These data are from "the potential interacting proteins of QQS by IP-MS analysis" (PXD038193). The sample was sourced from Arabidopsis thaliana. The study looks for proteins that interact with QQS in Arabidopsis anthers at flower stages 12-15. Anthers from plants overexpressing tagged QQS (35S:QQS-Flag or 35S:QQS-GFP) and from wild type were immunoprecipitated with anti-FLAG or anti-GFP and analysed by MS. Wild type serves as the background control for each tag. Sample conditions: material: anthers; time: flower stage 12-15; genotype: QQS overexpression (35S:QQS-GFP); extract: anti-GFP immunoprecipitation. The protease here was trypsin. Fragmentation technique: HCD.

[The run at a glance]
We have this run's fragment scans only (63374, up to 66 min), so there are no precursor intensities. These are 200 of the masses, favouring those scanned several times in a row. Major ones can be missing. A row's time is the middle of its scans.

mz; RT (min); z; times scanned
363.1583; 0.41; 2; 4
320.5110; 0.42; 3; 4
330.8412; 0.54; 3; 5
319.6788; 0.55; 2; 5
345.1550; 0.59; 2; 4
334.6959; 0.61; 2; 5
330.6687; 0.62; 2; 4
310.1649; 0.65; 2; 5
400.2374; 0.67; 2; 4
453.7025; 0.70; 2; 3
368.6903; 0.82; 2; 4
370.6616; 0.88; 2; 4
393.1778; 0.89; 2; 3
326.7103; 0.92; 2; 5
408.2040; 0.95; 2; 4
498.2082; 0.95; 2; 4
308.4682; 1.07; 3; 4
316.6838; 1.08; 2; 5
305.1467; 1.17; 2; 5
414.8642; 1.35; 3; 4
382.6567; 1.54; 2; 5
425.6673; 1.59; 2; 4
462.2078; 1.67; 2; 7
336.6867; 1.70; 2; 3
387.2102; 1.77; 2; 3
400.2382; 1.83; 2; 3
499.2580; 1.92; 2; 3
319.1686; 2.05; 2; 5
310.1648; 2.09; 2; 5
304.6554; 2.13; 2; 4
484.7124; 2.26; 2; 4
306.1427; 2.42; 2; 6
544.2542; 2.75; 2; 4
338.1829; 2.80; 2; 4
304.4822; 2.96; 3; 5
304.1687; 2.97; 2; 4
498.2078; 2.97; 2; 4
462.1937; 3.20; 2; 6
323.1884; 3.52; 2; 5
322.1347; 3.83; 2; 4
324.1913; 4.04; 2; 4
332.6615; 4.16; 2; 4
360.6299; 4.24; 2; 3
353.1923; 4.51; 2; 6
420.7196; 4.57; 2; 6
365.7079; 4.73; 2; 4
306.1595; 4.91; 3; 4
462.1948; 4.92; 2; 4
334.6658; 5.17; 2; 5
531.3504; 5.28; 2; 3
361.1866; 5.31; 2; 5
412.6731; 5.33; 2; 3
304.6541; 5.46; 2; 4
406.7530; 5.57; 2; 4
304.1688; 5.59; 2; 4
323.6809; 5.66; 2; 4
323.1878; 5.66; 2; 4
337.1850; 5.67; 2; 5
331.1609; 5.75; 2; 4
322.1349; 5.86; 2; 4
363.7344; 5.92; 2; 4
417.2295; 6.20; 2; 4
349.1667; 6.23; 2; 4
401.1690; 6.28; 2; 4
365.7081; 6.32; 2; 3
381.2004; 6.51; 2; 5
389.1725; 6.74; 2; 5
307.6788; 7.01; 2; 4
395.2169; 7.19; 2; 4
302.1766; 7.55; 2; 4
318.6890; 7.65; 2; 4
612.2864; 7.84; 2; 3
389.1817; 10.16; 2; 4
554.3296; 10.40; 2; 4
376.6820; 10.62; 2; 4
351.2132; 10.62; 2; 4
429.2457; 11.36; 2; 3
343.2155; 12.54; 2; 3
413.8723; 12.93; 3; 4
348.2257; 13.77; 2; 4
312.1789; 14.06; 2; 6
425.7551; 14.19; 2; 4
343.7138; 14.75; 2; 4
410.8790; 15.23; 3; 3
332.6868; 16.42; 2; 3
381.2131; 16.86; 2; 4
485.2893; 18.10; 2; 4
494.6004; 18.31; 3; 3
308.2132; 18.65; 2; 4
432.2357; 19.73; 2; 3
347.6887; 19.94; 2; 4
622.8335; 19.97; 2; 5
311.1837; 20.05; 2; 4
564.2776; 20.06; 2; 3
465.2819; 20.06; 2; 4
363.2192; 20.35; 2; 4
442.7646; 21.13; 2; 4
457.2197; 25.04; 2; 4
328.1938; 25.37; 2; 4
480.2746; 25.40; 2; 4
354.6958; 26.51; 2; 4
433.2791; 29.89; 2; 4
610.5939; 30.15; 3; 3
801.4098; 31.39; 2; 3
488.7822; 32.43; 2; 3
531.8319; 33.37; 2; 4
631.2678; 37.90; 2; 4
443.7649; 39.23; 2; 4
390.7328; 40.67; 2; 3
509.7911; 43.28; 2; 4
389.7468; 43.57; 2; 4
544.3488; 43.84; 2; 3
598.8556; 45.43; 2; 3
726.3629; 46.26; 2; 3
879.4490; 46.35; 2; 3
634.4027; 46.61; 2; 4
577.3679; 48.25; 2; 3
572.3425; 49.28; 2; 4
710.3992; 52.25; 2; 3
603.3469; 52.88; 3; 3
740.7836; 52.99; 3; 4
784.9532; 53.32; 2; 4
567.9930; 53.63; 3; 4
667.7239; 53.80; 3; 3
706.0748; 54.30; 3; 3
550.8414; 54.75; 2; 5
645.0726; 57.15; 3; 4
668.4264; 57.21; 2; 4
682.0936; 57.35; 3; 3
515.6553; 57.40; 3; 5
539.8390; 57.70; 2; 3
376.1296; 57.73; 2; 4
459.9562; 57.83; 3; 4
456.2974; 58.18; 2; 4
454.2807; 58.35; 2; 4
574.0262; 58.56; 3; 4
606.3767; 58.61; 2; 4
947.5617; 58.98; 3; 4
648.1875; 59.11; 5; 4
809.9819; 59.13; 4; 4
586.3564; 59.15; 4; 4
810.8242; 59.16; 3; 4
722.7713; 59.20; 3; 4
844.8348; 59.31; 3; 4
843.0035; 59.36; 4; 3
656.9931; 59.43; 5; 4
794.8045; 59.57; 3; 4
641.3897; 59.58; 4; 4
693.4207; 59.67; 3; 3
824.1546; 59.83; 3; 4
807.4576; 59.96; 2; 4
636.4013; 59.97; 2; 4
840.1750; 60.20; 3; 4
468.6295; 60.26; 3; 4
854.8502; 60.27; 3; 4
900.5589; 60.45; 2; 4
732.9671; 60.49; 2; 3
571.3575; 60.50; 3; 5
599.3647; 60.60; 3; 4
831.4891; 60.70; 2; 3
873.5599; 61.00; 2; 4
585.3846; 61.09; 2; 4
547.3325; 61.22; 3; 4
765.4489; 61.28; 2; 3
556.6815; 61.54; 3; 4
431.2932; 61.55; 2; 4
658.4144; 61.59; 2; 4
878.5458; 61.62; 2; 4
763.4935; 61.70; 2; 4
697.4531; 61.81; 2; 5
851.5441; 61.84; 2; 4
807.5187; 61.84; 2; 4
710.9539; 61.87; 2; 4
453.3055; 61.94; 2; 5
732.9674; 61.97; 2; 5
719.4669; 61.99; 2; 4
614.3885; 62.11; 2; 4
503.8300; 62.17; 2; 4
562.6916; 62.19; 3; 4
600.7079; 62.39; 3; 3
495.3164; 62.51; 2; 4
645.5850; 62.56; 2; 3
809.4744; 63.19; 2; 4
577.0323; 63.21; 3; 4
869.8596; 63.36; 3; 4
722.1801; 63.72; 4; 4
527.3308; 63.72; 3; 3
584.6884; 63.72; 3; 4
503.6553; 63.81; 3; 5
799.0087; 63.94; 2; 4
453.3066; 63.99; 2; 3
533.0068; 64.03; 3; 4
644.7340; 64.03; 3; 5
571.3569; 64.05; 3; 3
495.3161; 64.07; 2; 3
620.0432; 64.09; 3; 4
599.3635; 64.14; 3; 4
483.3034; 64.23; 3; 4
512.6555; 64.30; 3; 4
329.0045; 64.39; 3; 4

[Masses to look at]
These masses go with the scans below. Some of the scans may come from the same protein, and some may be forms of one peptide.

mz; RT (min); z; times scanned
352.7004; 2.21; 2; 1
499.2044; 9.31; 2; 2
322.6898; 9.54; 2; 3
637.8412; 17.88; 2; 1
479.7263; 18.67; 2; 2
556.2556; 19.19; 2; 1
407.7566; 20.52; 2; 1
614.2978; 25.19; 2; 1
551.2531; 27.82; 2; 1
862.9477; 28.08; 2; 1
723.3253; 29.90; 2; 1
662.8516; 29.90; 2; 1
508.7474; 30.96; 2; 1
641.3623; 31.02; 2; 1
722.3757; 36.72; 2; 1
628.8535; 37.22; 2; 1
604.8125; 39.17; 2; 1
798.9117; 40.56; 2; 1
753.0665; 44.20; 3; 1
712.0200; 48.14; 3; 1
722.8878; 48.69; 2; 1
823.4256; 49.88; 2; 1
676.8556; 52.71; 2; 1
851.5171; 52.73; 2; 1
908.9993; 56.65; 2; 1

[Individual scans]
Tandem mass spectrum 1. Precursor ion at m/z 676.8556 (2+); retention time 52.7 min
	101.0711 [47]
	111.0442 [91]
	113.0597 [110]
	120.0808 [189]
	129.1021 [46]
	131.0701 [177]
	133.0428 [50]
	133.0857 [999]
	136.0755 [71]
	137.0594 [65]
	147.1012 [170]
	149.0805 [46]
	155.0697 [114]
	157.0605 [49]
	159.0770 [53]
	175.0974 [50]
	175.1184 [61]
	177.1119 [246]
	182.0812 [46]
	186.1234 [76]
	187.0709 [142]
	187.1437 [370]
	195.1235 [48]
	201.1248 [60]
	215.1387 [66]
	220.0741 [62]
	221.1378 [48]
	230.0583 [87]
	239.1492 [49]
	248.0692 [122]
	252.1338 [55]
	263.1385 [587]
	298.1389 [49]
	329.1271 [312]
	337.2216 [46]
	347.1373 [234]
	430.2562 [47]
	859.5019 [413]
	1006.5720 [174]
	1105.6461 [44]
Possible identities:
1) C(+57.02)SVFPIEFVVR, probability 90%
Protein: Phosphoribosylaminoimidazole-succinocarboxamide synthase, chloroplastic (PUR7, P38025)
Fragment annotation: [(175.12, "y1"), (859.50, "y7"), (430.26, "y7++"), (1006.57, "y8"), (1105.65, "y9"), (248.07, "b2"), (347.14, "b3"), (230.06, "b2-H2O"), (329.13, "b3-H2O"), (133.04, "a1"), (220.07, "a2"), (120.08, "immonium F")]

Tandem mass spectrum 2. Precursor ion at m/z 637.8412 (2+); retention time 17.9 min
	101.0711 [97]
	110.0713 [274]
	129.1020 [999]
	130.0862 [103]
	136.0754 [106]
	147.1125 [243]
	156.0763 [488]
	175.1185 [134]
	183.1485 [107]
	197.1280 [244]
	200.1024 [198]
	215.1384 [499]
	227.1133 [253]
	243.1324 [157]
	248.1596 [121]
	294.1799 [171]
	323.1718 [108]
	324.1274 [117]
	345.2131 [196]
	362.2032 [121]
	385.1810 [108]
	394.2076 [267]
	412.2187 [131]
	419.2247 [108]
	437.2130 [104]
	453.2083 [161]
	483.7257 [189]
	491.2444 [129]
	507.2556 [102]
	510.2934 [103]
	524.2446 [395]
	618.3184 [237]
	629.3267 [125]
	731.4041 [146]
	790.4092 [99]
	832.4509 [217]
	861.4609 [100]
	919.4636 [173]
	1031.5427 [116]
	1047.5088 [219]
Possible identities:
1) KVEQWIENTK, probability 90%
Protein: Glutathione S-transferase T1 (GSTT1, Q9ZRT5)
Fragment annotation: [(147.11, "y1"), (248.16, "y2"), (362.20, "y3"), (491.24, "y4"), (790.41, "y6"), (1047.51, "y8"), (129.10, "y1-H2O"), (130.09, "y1-NH3"), (629.33, "parent-NH3++"), (101.07, "immonium Q")]

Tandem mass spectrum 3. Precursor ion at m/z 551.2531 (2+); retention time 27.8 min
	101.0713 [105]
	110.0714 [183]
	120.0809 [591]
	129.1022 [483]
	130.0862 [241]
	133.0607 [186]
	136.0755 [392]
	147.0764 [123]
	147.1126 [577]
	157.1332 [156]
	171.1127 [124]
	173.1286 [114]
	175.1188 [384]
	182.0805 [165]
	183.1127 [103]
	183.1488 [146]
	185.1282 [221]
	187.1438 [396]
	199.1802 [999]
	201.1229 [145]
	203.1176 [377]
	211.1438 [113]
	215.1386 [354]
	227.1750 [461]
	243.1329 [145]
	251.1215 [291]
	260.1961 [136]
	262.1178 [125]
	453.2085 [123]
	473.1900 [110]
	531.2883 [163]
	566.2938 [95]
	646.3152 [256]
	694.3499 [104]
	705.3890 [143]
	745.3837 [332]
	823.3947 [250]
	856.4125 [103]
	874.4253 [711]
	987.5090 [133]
Possible identities:
1) FMEQLYDR, probability 99%
Protein: Serine/threonine-protein kinase TOR (TOR, Q9FR53)
Fragment annotation: [(175.12, "y1"), (453.21, "y3"), (566.29, "y4"), (694.35, "y5"), (823.39, "y6"), (251.12, "a2"), (101.07, "immonium Q"), (120.08, "immonium F"), (136.08, "immonium Y")]

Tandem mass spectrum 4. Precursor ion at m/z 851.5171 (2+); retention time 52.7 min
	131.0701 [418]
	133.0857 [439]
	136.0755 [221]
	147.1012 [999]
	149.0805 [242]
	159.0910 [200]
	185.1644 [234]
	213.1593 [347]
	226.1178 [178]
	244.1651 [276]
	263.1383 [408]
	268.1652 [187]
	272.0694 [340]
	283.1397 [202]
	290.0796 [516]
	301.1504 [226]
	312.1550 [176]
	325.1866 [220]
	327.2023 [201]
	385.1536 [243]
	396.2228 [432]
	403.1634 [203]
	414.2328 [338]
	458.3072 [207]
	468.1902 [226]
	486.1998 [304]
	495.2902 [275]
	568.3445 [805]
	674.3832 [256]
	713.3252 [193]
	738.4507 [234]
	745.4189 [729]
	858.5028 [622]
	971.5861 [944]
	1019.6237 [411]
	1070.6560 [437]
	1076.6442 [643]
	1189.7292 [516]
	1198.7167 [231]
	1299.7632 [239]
Possible identities:
1) VLNSVLGPALGLPLNPK, probability 99%
Protein: Glutathione S-transferase T1 (GSTT1, Q9ZRT5) (or a close relative)
Fragment annotation: [(244.17, "y2"), (568.34, "y5"), (738.45, "y7"), (1019.62, "y10"), (1076.64, "y11"), (1189.73, "y12"), (213.16, "b2"), (327.20, "b3"), (414.23, "b4"), (396.22, "b4-H2O"), (495.29, "b5-H2O"), (185.16, "a2"), (226.12, "internal GPA"), (268.17, "internal LGP"), (283.14, "internal NSV-H2O"), (301.15, "internal NSV"), (325.19, "internal PLN")]

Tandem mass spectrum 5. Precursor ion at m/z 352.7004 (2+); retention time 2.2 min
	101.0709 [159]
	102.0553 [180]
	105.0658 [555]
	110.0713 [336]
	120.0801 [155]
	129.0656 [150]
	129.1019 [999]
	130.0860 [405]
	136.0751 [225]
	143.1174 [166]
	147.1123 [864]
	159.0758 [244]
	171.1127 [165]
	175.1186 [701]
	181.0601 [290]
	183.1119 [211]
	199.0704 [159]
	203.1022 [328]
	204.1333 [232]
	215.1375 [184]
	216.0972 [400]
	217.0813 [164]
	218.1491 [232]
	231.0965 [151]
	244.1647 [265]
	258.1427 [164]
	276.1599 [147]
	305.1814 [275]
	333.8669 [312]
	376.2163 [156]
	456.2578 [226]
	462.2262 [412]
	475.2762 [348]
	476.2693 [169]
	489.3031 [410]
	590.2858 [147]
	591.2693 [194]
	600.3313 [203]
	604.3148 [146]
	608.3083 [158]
Possible identities: no peptide assigned

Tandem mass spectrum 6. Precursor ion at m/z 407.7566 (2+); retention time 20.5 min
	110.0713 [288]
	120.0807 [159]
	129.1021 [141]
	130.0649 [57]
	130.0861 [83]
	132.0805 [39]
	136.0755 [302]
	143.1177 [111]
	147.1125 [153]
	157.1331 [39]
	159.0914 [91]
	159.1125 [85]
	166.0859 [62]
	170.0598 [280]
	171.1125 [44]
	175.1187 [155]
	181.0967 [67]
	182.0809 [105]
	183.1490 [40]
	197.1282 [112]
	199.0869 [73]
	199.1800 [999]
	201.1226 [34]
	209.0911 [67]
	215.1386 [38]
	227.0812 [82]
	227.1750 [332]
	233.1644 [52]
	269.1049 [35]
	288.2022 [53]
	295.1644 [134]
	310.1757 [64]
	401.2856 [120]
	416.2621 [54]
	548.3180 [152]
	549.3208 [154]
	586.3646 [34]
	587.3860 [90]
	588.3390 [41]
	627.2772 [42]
Possible identities:
1) ILIDVNK, probability 55%
Fragment annotation: [(147.11, "y1"), (588.34, "y5"), (227.18, "b2"), (129.10, "y1-H2O"), (130.09, "y1-NH3"), (199.18, "a2")]

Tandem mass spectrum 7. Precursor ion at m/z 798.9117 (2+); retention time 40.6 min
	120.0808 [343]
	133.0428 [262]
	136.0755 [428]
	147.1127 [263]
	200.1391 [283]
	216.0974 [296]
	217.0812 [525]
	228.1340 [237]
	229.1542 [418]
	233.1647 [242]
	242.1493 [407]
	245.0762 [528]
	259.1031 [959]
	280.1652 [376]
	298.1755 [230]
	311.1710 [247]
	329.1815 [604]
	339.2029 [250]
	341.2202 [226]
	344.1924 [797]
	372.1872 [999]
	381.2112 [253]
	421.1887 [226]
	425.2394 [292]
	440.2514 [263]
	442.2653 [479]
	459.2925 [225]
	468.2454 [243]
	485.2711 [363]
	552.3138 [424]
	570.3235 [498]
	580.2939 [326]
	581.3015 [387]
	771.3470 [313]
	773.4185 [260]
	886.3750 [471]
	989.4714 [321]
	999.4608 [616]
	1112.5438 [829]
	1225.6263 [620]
Possible identities:
1) GSNIIILDSYTDSAK, probability 99%
Protein: Calcium sensing receptor, chloroplastic (CAS, Q9FN48)
Fragment annotation: [(147.11, "y1"), (771.35, "y7"), (886.38, "y8"), (999.46, "y9"), (1112.54, "y10"), (1225.63, "y11"), (259.10, "b3"), (372.19, "b4"), (485.27, "b5"), (200.14, "y2-H2O"), (468.25, "b5-NH3"), (344.19, "a4"), (341.22, "internal NII"), (136.08, "immonium Y")]

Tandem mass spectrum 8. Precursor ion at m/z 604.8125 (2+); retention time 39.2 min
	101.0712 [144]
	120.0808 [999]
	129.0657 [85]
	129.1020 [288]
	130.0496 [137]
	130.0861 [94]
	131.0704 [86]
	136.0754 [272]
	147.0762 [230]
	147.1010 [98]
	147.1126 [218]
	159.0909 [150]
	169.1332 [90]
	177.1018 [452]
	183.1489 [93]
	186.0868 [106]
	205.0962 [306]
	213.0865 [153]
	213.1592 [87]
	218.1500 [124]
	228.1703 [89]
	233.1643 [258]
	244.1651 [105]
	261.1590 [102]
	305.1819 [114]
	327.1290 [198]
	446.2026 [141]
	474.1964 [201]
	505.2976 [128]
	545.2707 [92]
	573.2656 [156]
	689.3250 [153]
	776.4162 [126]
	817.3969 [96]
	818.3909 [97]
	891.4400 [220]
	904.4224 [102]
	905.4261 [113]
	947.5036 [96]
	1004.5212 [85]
Possible identities:
1) GFLDGDVSLTGK, probability 99%
Protein: Probable plastid-lipid-associated protein 8, chloroplastic (PAP8, Q941D3)
Fragment annotation: [(147.11, "y1"), (305.18, "y3"), (505.30, "y5"), (776.42, "y8"), (891.44, "y9"), (1004.52, "y10"), (205.10, "b2"), (129.10, "y1-H2O"), (130.09, "y1-NH3"), (177.10, "a2"), (120.08, "immonium F")]

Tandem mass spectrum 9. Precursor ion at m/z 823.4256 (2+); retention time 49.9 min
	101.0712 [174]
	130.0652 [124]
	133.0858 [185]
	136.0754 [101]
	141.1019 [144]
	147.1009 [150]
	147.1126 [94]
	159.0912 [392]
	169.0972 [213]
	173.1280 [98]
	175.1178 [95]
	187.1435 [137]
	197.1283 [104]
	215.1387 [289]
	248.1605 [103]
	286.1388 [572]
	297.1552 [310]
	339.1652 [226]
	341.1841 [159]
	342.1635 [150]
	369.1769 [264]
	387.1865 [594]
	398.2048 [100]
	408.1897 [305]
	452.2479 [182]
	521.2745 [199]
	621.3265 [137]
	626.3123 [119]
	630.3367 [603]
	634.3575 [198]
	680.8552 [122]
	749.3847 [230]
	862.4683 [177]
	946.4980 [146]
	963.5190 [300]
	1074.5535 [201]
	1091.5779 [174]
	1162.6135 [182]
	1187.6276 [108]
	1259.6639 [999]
Possible identities:
1) GDLTPAQTLDLLC(+57.02)TK, probability 99%
Protein: Calcium sensing receptor, chloroplastic (CAS, Q9FN48)
Fragment annotation: [(147.11, "y1"), (248.16, "y2"), (408.19, "y3"), (521.27, "y4"), (634.36, "y5"), (749.38, "y6"), (862.47, "y7"), (963.52, "y8"), (1091.58, "y9"), (1162.61, "y10"), (1259.66, "y11"), (630.34, "y11++"), (680.86, "y12++"), (286.14, "b3"), (387.19, "b4"), (946.50, "y8-NH3"), (1074.55, "y9-NH3"), (621.33, "y11-H2O++"), (369.18, "b4-H2O"), (141.10, "internal PA-CO"), (169.10, "internal PA"), (187.14, "internal LT-CO"), (197.13, "internal LT-H2O"), (215.14, "internal LT"), (297.16, "internal PAQ"), (398.20, "internal TPAQ"), (626.31, "internal PAQTLD"), (101.07, "immonium Q")]

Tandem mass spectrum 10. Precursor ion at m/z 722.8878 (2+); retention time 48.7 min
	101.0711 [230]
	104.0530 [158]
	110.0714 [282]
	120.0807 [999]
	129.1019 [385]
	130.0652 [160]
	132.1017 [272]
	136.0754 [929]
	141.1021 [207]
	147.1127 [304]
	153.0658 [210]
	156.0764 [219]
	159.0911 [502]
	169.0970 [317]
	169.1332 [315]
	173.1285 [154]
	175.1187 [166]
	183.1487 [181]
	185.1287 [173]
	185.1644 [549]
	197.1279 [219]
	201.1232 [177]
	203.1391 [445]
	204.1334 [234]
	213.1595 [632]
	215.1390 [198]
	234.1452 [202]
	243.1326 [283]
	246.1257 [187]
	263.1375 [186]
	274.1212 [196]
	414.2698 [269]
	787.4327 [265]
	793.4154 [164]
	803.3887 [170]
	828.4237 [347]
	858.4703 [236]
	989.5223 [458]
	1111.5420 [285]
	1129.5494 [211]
Possible identities:
1) APPPGLYSGTSTLAL, probability 85%
Protein: ATP synthase E chain (AN1_LOCUS11362, A0A654F4D6)
Fragment annotation: [(132.10, "y1"), (203.14, "y2"), (169.10, "b2"), (1129.55, "b12"), (185.13, "y2-H2O"), (1111.54, "b12-H2O"), (141.10, "a2"), (136.08, "immonium Y")]

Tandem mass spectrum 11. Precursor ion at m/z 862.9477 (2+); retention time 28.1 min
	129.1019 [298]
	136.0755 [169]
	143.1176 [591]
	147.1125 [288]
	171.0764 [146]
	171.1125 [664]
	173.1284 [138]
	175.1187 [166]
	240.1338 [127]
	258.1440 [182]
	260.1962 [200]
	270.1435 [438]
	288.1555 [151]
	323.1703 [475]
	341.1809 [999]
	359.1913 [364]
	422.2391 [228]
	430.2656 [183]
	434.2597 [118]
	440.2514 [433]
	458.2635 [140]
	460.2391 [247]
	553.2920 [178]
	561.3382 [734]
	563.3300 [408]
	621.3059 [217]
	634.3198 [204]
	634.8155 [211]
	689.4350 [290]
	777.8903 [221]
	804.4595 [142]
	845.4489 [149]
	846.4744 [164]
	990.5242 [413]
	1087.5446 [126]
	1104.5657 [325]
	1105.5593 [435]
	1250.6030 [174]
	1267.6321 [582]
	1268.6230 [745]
Possible identities:
1) AVSTVYNGEDKPGFLK, probability 99%
Protein: Rhodanese-like domain-containing protein 4, chloroplastic (STR4, Q9M158)
Fragment annotation: [(147.11, "y1"), (260.20, "y2"), (561.34, "y5"), (689.44, "y6"), (804.46, "y7"), (990.52, "y9"), (1104.57, "y10"), (1267.63, "y11"), (634.32, "y11++"), (777.89, "y14++"), (171.11, "b2"), (258.14, "b3"), (359.19, "b4"), (458.26, "b5"), (129.10, "y1-H2O"), (1087.54, "y10-NH3"), (1250.60, "y11-NH3"), (240.13, "b3-H2O"), (341.18, "b4-H2O"), (440.25, "b5-H2O"), (143.12, "a2"), (430.27, "a5"), (270.14, "internal VST-H2O"), (288.16, "internal VST"), (136.08, "immonium Y"), (634.82, "y11++ M+1"), (1105.56, "y10 M+1")]

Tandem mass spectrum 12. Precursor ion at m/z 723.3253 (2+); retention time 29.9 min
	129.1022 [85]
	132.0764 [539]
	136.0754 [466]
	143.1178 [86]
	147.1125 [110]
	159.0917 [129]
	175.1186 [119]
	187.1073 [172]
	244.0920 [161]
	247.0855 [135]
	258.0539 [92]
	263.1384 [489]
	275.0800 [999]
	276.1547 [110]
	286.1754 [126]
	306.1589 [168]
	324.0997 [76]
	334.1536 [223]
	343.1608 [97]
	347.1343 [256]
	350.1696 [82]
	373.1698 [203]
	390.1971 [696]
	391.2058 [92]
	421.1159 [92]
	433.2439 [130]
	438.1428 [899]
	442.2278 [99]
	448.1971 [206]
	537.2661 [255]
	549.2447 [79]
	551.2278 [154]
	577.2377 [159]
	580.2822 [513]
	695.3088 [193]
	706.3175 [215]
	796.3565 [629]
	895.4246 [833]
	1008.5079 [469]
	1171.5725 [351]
Possible identities:
1) NC(+57.02)YIVTDGFSGGR, probability 99%
Protein: Calcium sensing receptor, chloroplastic (CAS, Q9FN48)
Fragment annotation: [(175.12, "y1"), (580.28, "y6"), (695.31, "y7"), (796.36, "y8"), (895.42, "y9"), (1008.51, "y10"), (1171.57, "y11"), (275.08, "b2"), (438.14, "b3"), (551.23, "b4"), (258.05, "b2-NH3"), (421.12, "b3-NH3"), (247.09, "a2"), (324.10, "internal C(+57.02)Y"), (373.17, "internal VTDG"), (136.08, "immonium Y")]

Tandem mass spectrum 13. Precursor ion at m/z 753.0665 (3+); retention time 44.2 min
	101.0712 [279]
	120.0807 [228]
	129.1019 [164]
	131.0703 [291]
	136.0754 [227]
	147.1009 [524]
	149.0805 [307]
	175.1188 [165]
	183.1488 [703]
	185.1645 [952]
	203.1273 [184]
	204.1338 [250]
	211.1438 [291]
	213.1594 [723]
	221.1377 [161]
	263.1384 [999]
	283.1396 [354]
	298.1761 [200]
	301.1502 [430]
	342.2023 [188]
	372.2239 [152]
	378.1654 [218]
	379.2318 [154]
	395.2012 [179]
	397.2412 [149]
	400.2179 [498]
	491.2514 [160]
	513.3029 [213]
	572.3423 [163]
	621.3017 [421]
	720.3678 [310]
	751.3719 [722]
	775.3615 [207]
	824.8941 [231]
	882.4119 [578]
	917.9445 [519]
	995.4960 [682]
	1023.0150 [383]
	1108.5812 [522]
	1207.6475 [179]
Possible identities:
1) VLPISVVGGDKDEEVVGSC(+57.02)LGK, probability 90%
Protein: hypothetical protein (AT9943_LOCUS3133, A0A7G2E0N8)
Fragment annotation: [(204.13, "y2"), (621.30, "y6"), (720.37, "y7"), (775.36, "y15++"), (824.89, "y16++"), (917.94, "y18++"), (1023.02, "y20++"), (213.16, "b2"), (129.10, "y1-H2O"), (185.16, "a2"), (298.18, "internal PIS"), (301.15, "internal GDK"), (397.24, "internal PISV")]

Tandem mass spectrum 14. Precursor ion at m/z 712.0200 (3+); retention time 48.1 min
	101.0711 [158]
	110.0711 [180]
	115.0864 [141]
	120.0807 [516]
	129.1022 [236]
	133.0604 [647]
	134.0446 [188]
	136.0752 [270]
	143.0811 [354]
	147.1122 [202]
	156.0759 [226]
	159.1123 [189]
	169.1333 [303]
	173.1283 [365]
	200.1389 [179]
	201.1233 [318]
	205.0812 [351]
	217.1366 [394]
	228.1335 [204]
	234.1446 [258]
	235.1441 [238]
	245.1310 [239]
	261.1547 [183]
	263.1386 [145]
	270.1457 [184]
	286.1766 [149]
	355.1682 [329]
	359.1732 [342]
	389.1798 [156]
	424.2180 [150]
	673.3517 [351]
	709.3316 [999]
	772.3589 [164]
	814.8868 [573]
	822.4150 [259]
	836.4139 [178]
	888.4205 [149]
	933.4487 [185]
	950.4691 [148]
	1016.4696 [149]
Possible identities:
1) LSSAFPSVADHWYPNDLSK, probability 90%
Protein: Glutathione S-transferase T1 (GSTT1, Q9ZRT5)
Fragment annotation: [(147.11, "y1"), (234.14, "y2"), (673.35, "y6"), (836.41, "y7"), (814.89, "y14++"), (888.42, "y15++"), (201.12, "b2"), (129.10, "y1-H2O"), (270.15, "b3-H2O"), (173.13, "a2"), (110.07, "immonium H"), (120.08, "immonium F"), (136.08, "immonium Y")]

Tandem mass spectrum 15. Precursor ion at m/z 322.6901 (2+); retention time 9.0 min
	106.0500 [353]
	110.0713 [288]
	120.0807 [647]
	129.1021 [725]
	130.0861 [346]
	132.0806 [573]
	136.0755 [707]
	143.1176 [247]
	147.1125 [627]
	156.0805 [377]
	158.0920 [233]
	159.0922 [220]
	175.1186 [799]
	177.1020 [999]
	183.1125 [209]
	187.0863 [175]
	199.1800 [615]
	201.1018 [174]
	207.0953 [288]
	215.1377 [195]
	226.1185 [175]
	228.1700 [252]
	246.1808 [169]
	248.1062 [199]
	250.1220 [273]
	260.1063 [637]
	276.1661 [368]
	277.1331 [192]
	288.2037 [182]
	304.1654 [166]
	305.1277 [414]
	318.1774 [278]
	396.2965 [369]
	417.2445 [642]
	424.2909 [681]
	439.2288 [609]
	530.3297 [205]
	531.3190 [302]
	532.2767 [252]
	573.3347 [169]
Possible identities:
1) AGVVNGK, probability 70%
Protein: Microtubule-associated protein TORTIFOLIA1 (TOR1, Q9T041), if the peptide is right
Fragment annotation: [(147.11, "y1"), (318.18, "y3"), (417.24, "y4"), (573.33, "y6"), (129.10, "y1-H2O"), (130.09, "y1-NH3")]

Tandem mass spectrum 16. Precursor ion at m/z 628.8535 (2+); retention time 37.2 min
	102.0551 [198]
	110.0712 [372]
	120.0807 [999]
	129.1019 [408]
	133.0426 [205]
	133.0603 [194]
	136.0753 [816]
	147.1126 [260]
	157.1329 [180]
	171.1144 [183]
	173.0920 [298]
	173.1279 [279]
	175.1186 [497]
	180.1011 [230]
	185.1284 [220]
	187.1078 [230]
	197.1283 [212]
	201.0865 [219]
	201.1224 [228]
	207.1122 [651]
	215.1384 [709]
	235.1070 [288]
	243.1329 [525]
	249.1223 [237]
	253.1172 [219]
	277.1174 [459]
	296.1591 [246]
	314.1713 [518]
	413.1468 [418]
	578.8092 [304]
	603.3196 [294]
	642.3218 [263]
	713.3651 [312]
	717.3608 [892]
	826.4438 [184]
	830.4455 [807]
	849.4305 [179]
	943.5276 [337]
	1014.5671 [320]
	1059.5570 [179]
Possible identities:
1) ELALLNSNNLR, probability 99%
Protein: KH domain-containing protein At2g38610 (At2g38610, Q9ZVI3)
Fragment annotation: [(175.12, "y1"), (603.32, "y5"), (717.36, "y6"), (830.45, "y7"), (943.53, "y8"), (1014.57, "y9"), (243.13, "b2"), (314.17, "b3"), (296.16, "b3-H2O"), (102.06, "a1"), (215.14, "a2")]

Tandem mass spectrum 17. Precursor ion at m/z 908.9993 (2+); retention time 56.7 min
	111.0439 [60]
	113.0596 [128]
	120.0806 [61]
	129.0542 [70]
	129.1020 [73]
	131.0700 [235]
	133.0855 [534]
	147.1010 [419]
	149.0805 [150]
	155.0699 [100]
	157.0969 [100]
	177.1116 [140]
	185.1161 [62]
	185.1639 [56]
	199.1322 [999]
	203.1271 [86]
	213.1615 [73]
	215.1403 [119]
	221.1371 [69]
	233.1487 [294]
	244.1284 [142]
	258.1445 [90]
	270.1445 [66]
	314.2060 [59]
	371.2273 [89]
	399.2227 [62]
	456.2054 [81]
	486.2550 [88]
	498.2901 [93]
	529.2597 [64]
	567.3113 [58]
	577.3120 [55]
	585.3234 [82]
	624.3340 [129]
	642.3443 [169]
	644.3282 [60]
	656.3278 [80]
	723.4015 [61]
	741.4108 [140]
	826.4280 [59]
Possible identities:
1) GVSPSTIVSIADSISAVLT, probability 90%
Protein: Probable chalcone--flavanone isomerase 3 (CHI3, Q8VZW3)
Fragment annotation: [(233.15, "y2"), (157.10, "b2"), (244.13, "b3"), (529.26, "b6"), (642.34, "b7"), (741.41, "b8"), (215.14, "y2-H2O"), (314.21, "y3-H2O"), (624.33, "b7-H2O"), (723.40, "b8-H2O"), (129.10, "a2"), (258.14, "internal SAV"), (371.23, "internal VSIA"), (399.22, "internal PSTI"), (498.29, "internal PSTIV"), (585.32, "internal PSTIVS")]

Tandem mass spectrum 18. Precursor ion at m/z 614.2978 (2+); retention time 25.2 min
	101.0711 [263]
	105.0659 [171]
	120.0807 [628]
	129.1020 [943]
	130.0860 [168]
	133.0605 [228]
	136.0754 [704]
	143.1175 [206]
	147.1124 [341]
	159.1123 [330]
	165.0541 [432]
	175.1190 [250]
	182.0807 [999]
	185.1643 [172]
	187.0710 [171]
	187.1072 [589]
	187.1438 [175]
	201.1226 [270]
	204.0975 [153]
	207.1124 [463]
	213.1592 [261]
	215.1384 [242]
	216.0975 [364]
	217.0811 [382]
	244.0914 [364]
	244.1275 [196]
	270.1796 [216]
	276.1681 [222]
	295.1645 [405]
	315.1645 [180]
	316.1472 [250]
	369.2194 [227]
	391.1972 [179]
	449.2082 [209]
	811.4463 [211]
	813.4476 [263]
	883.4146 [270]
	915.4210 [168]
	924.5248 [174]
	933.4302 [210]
Possible identities:
1) FKDPENTTLY, probability 75%
Protein: Rhodanese-like domain-containing protein 4, chloroplastic (STR4, Q9M158), if the peptide is right
Fragment annotation: [(182.08, "y1"), (295.16, "y2"), (276.17, "b2"), (391.20, "b3"), (933.43, "b8"), (915.42, "b8-H2O"), (120.08, "immonium F"), (136.08, "immonium Y")]

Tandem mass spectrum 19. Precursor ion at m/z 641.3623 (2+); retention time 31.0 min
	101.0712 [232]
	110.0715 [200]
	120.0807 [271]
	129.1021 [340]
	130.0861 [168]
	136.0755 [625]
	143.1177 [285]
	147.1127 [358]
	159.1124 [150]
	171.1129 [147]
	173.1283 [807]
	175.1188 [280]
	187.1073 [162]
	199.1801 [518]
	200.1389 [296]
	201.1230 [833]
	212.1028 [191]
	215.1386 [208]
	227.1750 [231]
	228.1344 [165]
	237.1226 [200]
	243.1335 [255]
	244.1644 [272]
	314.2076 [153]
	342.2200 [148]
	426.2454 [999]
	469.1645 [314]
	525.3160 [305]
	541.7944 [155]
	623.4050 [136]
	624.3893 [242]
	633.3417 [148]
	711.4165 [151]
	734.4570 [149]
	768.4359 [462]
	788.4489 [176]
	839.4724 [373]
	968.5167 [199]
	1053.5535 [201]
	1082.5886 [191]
Possible identities:
1) SILEAGSVVPPGR, probability 99%
Protein: Gamma carbonic anhydrase-like 1, mitochondrial (GAMMACAL1, Q9FMV1)
Fragment annotation: [(175.12, "y1"), (426.25, "y4"), (525.32, "y5"), (711.42, "y7"), (768.44, "y8"), (839.47, "y9"), (968.52, "y10"), (201.12, "b2"), (314.21, "b3"), (173.13, "a2"), (159.11, "internal SV-CO"), (187.11, "internal SV"), (199.18, "internal IL-CO"), (215.14, "internal LE-CO"), (227.18, "internal IL"), (243.13, "internal LE")]

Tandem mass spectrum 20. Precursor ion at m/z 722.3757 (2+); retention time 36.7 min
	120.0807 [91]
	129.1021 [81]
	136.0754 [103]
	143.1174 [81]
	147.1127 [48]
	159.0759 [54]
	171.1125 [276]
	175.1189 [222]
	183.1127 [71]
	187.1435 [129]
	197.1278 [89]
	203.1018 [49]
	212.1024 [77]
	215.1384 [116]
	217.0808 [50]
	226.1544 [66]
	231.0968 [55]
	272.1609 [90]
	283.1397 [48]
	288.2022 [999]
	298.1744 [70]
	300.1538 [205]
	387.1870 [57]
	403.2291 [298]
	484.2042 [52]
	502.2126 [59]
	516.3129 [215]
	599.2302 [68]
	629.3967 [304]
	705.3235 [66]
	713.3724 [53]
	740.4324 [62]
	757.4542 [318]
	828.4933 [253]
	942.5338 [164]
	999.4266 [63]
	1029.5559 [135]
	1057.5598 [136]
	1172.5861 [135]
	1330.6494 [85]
Possible identities:
1) LGTDDNAQLLDIR, probability 99%
Protein: Rhodanese-like domain-containing protein 4, chloroplastic (STR4, Q9M158)
Fragment annotation: [(175.12, "y1"), (288.20, "y2"), (403.23, "y3"), (516.31, "y4"), (629.40, "y5"), (757.45, "y6"), (828.49, "y7"), (942.53, "y8"), (1057.56, "y9"), (1172.59, "y10"), (1330.65, "y12"), (171.11, "b2"), (272.16, "b3"), (387.19, "b4"), (502.21, "b5"), (740.43, "y6-NH3"), (484.20, "b5-H2O"), (599.23, "b6-NH3"), (143.12, "a2"), (713.37, "parent-H2O++"), (159.08, "internal GT"), (217.08, "internal TD")]

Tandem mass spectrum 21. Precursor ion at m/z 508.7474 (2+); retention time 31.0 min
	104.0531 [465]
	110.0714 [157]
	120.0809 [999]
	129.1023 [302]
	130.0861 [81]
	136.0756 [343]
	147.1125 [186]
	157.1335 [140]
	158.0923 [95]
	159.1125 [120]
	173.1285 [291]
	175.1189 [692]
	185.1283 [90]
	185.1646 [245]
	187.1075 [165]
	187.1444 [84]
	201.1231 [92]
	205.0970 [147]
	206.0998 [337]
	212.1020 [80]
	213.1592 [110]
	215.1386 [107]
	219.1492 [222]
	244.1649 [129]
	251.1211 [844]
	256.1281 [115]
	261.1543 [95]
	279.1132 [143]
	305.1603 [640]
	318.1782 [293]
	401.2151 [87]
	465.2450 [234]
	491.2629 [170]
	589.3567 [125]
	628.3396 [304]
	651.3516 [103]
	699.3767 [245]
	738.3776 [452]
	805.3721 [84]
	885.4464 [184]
Possible identities:
1) MFSSVFGNK, probability 99%
Protein: ADP-ribosylation factor 3 (ARF3, P40940)
Fragment annotation: [(147.11, "y1"), (261.15, "y2"), (318.18, "y3"), (465.25, "y4"), (651.35, "y6"), (738.38, "y7"), (885.45, "y8"), (279.11, "b2"), (129.10, "y1-H2O"), (130.09, "y1-NH3"), (251.12, "a2"), (159.11, "internal SV-CO"), (187.11, "internal SV"), (205.10, "internal FG"), (104.05, "immonium M"), (120.08, "immonium F")]

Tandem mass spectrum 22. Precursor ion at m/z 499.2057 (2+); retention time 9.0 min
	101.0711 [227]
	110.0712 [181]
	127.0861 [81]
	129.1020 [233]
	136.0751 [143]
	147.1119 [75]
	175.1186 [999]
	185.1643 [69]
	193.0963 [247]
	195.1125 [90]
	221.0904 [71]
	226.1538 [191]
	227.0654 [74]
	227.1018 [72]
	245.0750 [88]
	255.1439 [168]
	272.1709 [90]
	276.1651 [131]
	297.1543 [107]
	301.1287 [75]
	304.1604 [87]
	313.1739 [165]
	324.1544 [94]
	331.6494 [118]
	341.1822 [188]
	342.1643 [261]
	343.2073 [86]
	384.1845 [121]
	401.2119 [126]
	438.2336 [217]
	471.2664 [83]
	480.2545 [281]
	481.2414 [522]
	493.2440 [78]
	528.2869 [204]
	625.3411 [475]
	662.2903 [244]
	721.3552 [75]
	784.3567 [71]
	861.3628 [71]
Possible identities:
1) GYDPC(+57.02)TER, probability 95%
Protein: Serine carboxypeptidase-like 25 (SCPL25, Q8L9Y0)
Fragment annotation: [(175.12, "y1"), (304.16, "y2"), (662.29, "y5"), (331.65, "y5++"), (221.09, "b2"), (193.10, "a2"), (136.08, "immonium Y")]

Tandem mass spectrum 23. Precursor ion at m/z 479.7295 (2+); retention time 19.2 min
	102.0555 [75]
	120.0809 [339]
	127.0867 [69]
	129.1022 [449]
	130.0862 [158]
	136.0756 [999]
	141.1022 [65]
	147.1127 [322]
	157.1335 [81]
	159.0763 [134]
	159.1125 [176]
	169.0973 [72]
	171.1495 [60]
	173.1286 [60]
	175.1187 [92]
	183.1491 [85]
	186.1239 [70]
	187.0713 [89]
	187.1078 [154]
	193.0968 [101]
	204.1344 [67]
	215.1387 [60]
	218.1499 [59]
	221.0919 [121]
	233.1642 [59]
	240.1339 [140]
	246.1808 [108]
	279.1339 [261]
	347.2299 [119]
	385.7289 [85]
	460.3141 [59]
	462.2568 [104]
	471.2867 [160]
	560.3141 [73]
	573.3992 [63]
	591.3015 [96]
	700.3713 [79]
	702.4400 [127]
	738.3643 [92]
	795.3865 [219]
Possible identities:
1) YGFESEVK, probability 99%
Protein: Probable plastid-lipid-associated protein 8, chloroplastic (PAP8, Q941D3)
Fragment annotation: [(147.11, "y1"), (246.18, "y2"), (462.26, "y4"), (591.30, "y5"), (738.36, "y6"), (795.39, "y7"), (221.09, "b2"), (129.10, "y1-H2O"), (130.09, "y1-NH3"), (193.10, "a2"), (102.06, "immonium E"), (120.08, "immonium F"), (136.08, "immonium Y")]

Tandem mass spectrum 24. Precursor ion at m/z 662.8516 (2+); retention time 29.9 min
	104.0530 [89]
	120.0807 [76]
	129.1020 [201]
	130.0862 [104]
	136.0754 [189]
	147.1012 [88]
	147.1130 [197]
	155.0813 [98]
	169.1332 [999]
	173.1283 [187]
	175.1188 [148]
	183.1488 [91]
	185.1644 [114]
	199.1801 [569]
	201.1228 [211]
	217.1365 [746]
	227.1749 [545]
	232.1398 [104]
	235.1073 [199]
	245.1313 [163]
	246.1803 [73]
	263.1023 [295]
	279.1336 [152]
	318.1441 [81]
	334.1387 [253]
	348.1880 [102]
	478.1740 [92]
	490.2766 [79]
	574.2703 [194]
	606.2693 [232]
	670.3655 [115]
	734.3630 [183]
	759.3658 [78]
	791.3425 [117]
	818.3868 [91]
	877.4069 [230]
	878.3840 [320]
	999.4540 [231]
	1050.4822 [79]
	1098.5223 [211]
Possible identities:
1) ILVGSYC(+57.02)ALSNK, probability 80%
Protein: Eukaryotic translation initiation factor 6-2 (EIF6-2, Q9M060), if the peptide is right
Fragment annotation: [(147.11, "y1"), (348.19, "y3"), (999.45, "y9"), (1098.52, "y10"), (227.17, "b2"), (129.10, "y1-H2O"), (130.09, "y1-NH3"), (199.18, "a2"), (136.08, "immonium Y")]

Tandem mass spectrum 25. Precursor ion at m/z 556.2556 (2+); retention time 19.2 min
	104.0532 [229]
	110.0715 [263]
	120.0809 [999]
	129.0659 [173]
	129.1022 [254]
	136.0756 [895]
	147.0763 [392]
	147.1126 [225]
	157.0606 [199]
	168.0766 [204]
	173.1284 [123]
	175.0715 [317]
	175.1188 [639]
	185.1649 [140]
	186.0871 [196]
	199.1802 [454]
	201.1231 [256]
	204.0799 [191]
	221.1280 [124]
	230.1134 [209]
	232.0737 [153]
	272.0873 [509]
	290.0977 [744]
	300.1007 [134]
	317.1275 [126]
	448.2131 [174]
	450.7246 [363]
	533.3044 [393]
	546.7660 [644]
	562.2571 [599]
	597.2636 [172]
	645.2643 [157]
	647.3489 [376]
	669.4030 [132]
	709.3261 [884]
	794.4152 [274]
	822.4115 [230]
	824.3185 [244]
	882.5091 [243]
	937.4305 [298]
Possible identities:
1) SSDLFNTGDR, probability 99%
Protein: Serine carboxypeptidase-like 25 (SCPL25, Q8L9Y0)
Fragment annotation: [(175.12, "y1"), (448.21, "y4"), (562.26, "y5"), (709.33, "y6"), (822.41, "y7"), (937.43, "y8"), (175.07, "b2"), (290.10, "b3"), (157.06, "b2-H2O"), (272.09, "b3-H2O"), (147.08, "a2"), (120.08, "immonium F")]
Probably mixed in: QGMFNGTTVR [z=2] - b2 186.09, b3 317.13, y5 533.30, y6 647.35, y7 794.42

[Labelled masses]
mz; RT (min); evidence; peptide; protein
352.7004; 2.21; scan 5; unknown; -
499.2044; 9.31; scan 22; GYDPC(+57.02)TER; SCPL25
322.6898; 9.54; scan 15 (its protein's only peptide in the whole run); AGVVNGK (uncertain); TOR1, if the peptide is right (rests on one peptide)
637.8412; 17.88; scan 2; KVEQWIENTK; GSTT1
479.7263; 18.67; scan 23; YGFESEVK; PAP8
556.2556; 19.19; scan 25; SSDLFNTGDR; SCPL25
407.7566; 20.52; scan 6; ILIDVNK (uncertain); -
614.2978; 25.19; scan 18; FKDPENTTLY (uncertain); STR4, if the peptide is right
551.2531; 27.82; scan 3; FMEQLYDR; TOR
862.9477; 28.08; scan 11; AVSTVYNGEDKPGFLK; STR4
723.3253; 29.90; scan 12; NC(+57.02)YIVTDGFSGGR; CAS
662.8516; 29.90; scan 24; ILVGSYC(+57.02)ALSNK (uncertain); EIF6-2, if the peptide is right
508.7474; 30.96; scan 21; MFSSVFGNK; ARF3
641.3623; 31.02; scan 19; SILEAGSVVPPGR; GAMMACAL1
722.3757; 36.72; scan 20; LGTDDNAQLLDIR; STR4
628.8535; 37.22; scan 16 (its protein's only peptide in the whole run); ELALLNSNNLR; At2g38610 (rests on one peptide)
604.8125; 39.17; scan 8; GFLDGDVSLTGK; PAP8
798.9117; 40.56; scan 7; GSNIIILDSYTDSAK; CAS
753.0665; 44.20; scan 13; VLPISVVGGDKDEEVVGSC(+57.02)LGK; hypothetical protein (A0A7G2E0N8)
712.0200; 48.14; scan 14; LSSAFPSVADHWYPNDLSK; GSTT1
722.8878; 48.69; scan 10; APPPGLYSGTSTLAL; ATP synthase E chain (A0A654F4D6)
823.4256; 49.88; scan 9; GDLTPAQTLDLLC(+57.02)TK; CAS
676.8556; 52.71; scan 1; C(+57.02)SVFPIEFVVR; PUR7
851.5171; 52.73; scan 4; VLNSVLGPALGLPLNPK; GSTT1 (or a close relative)
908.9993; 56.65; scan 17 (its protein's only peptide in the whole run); GVSPSTIVSIADSISAVLT; CHI3 (rests on one peptide)

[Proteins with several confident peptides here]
- Scans 2, 4 and 14: 3 peptides of Glutathione S-transferase T1 (GSTT1, Q9ZRT5). These scans cover residues 75-93, 116-132 and 197-206 of its 245 residues. 1 of the peptides could also come from a close relative.
- Scans 7, 9 and 12: 3 peptides of Calcium sensing receptor, chloroplastic (CAS, Q9FN48). These scans cover residues 219-233, 302-316 and 329-341 of its 387 residues.
- Scans 8 and 23: 2 peptides of Probable plastid-lipid-associated protein 8, chloroplastic (PAP8, Q941D3). These scans cover residues 167-178 and 205-212 of its 239 residues.
- Scans 11 and 20: 2 peptides of Rhodanese-like domain-containing protein 4, chloroplastic (STR4, Q9M158). These scans cover residues 142-154 and 174-189 of its 466 residues. Scan 18 may belong here too.
- Scans 22 and 25: 2 peptides of Serine carboxypeptidase-like 25 (SCPL25, Q8L9Y0). These scans cover residues 145-154 and 322-329 of its 473 residues.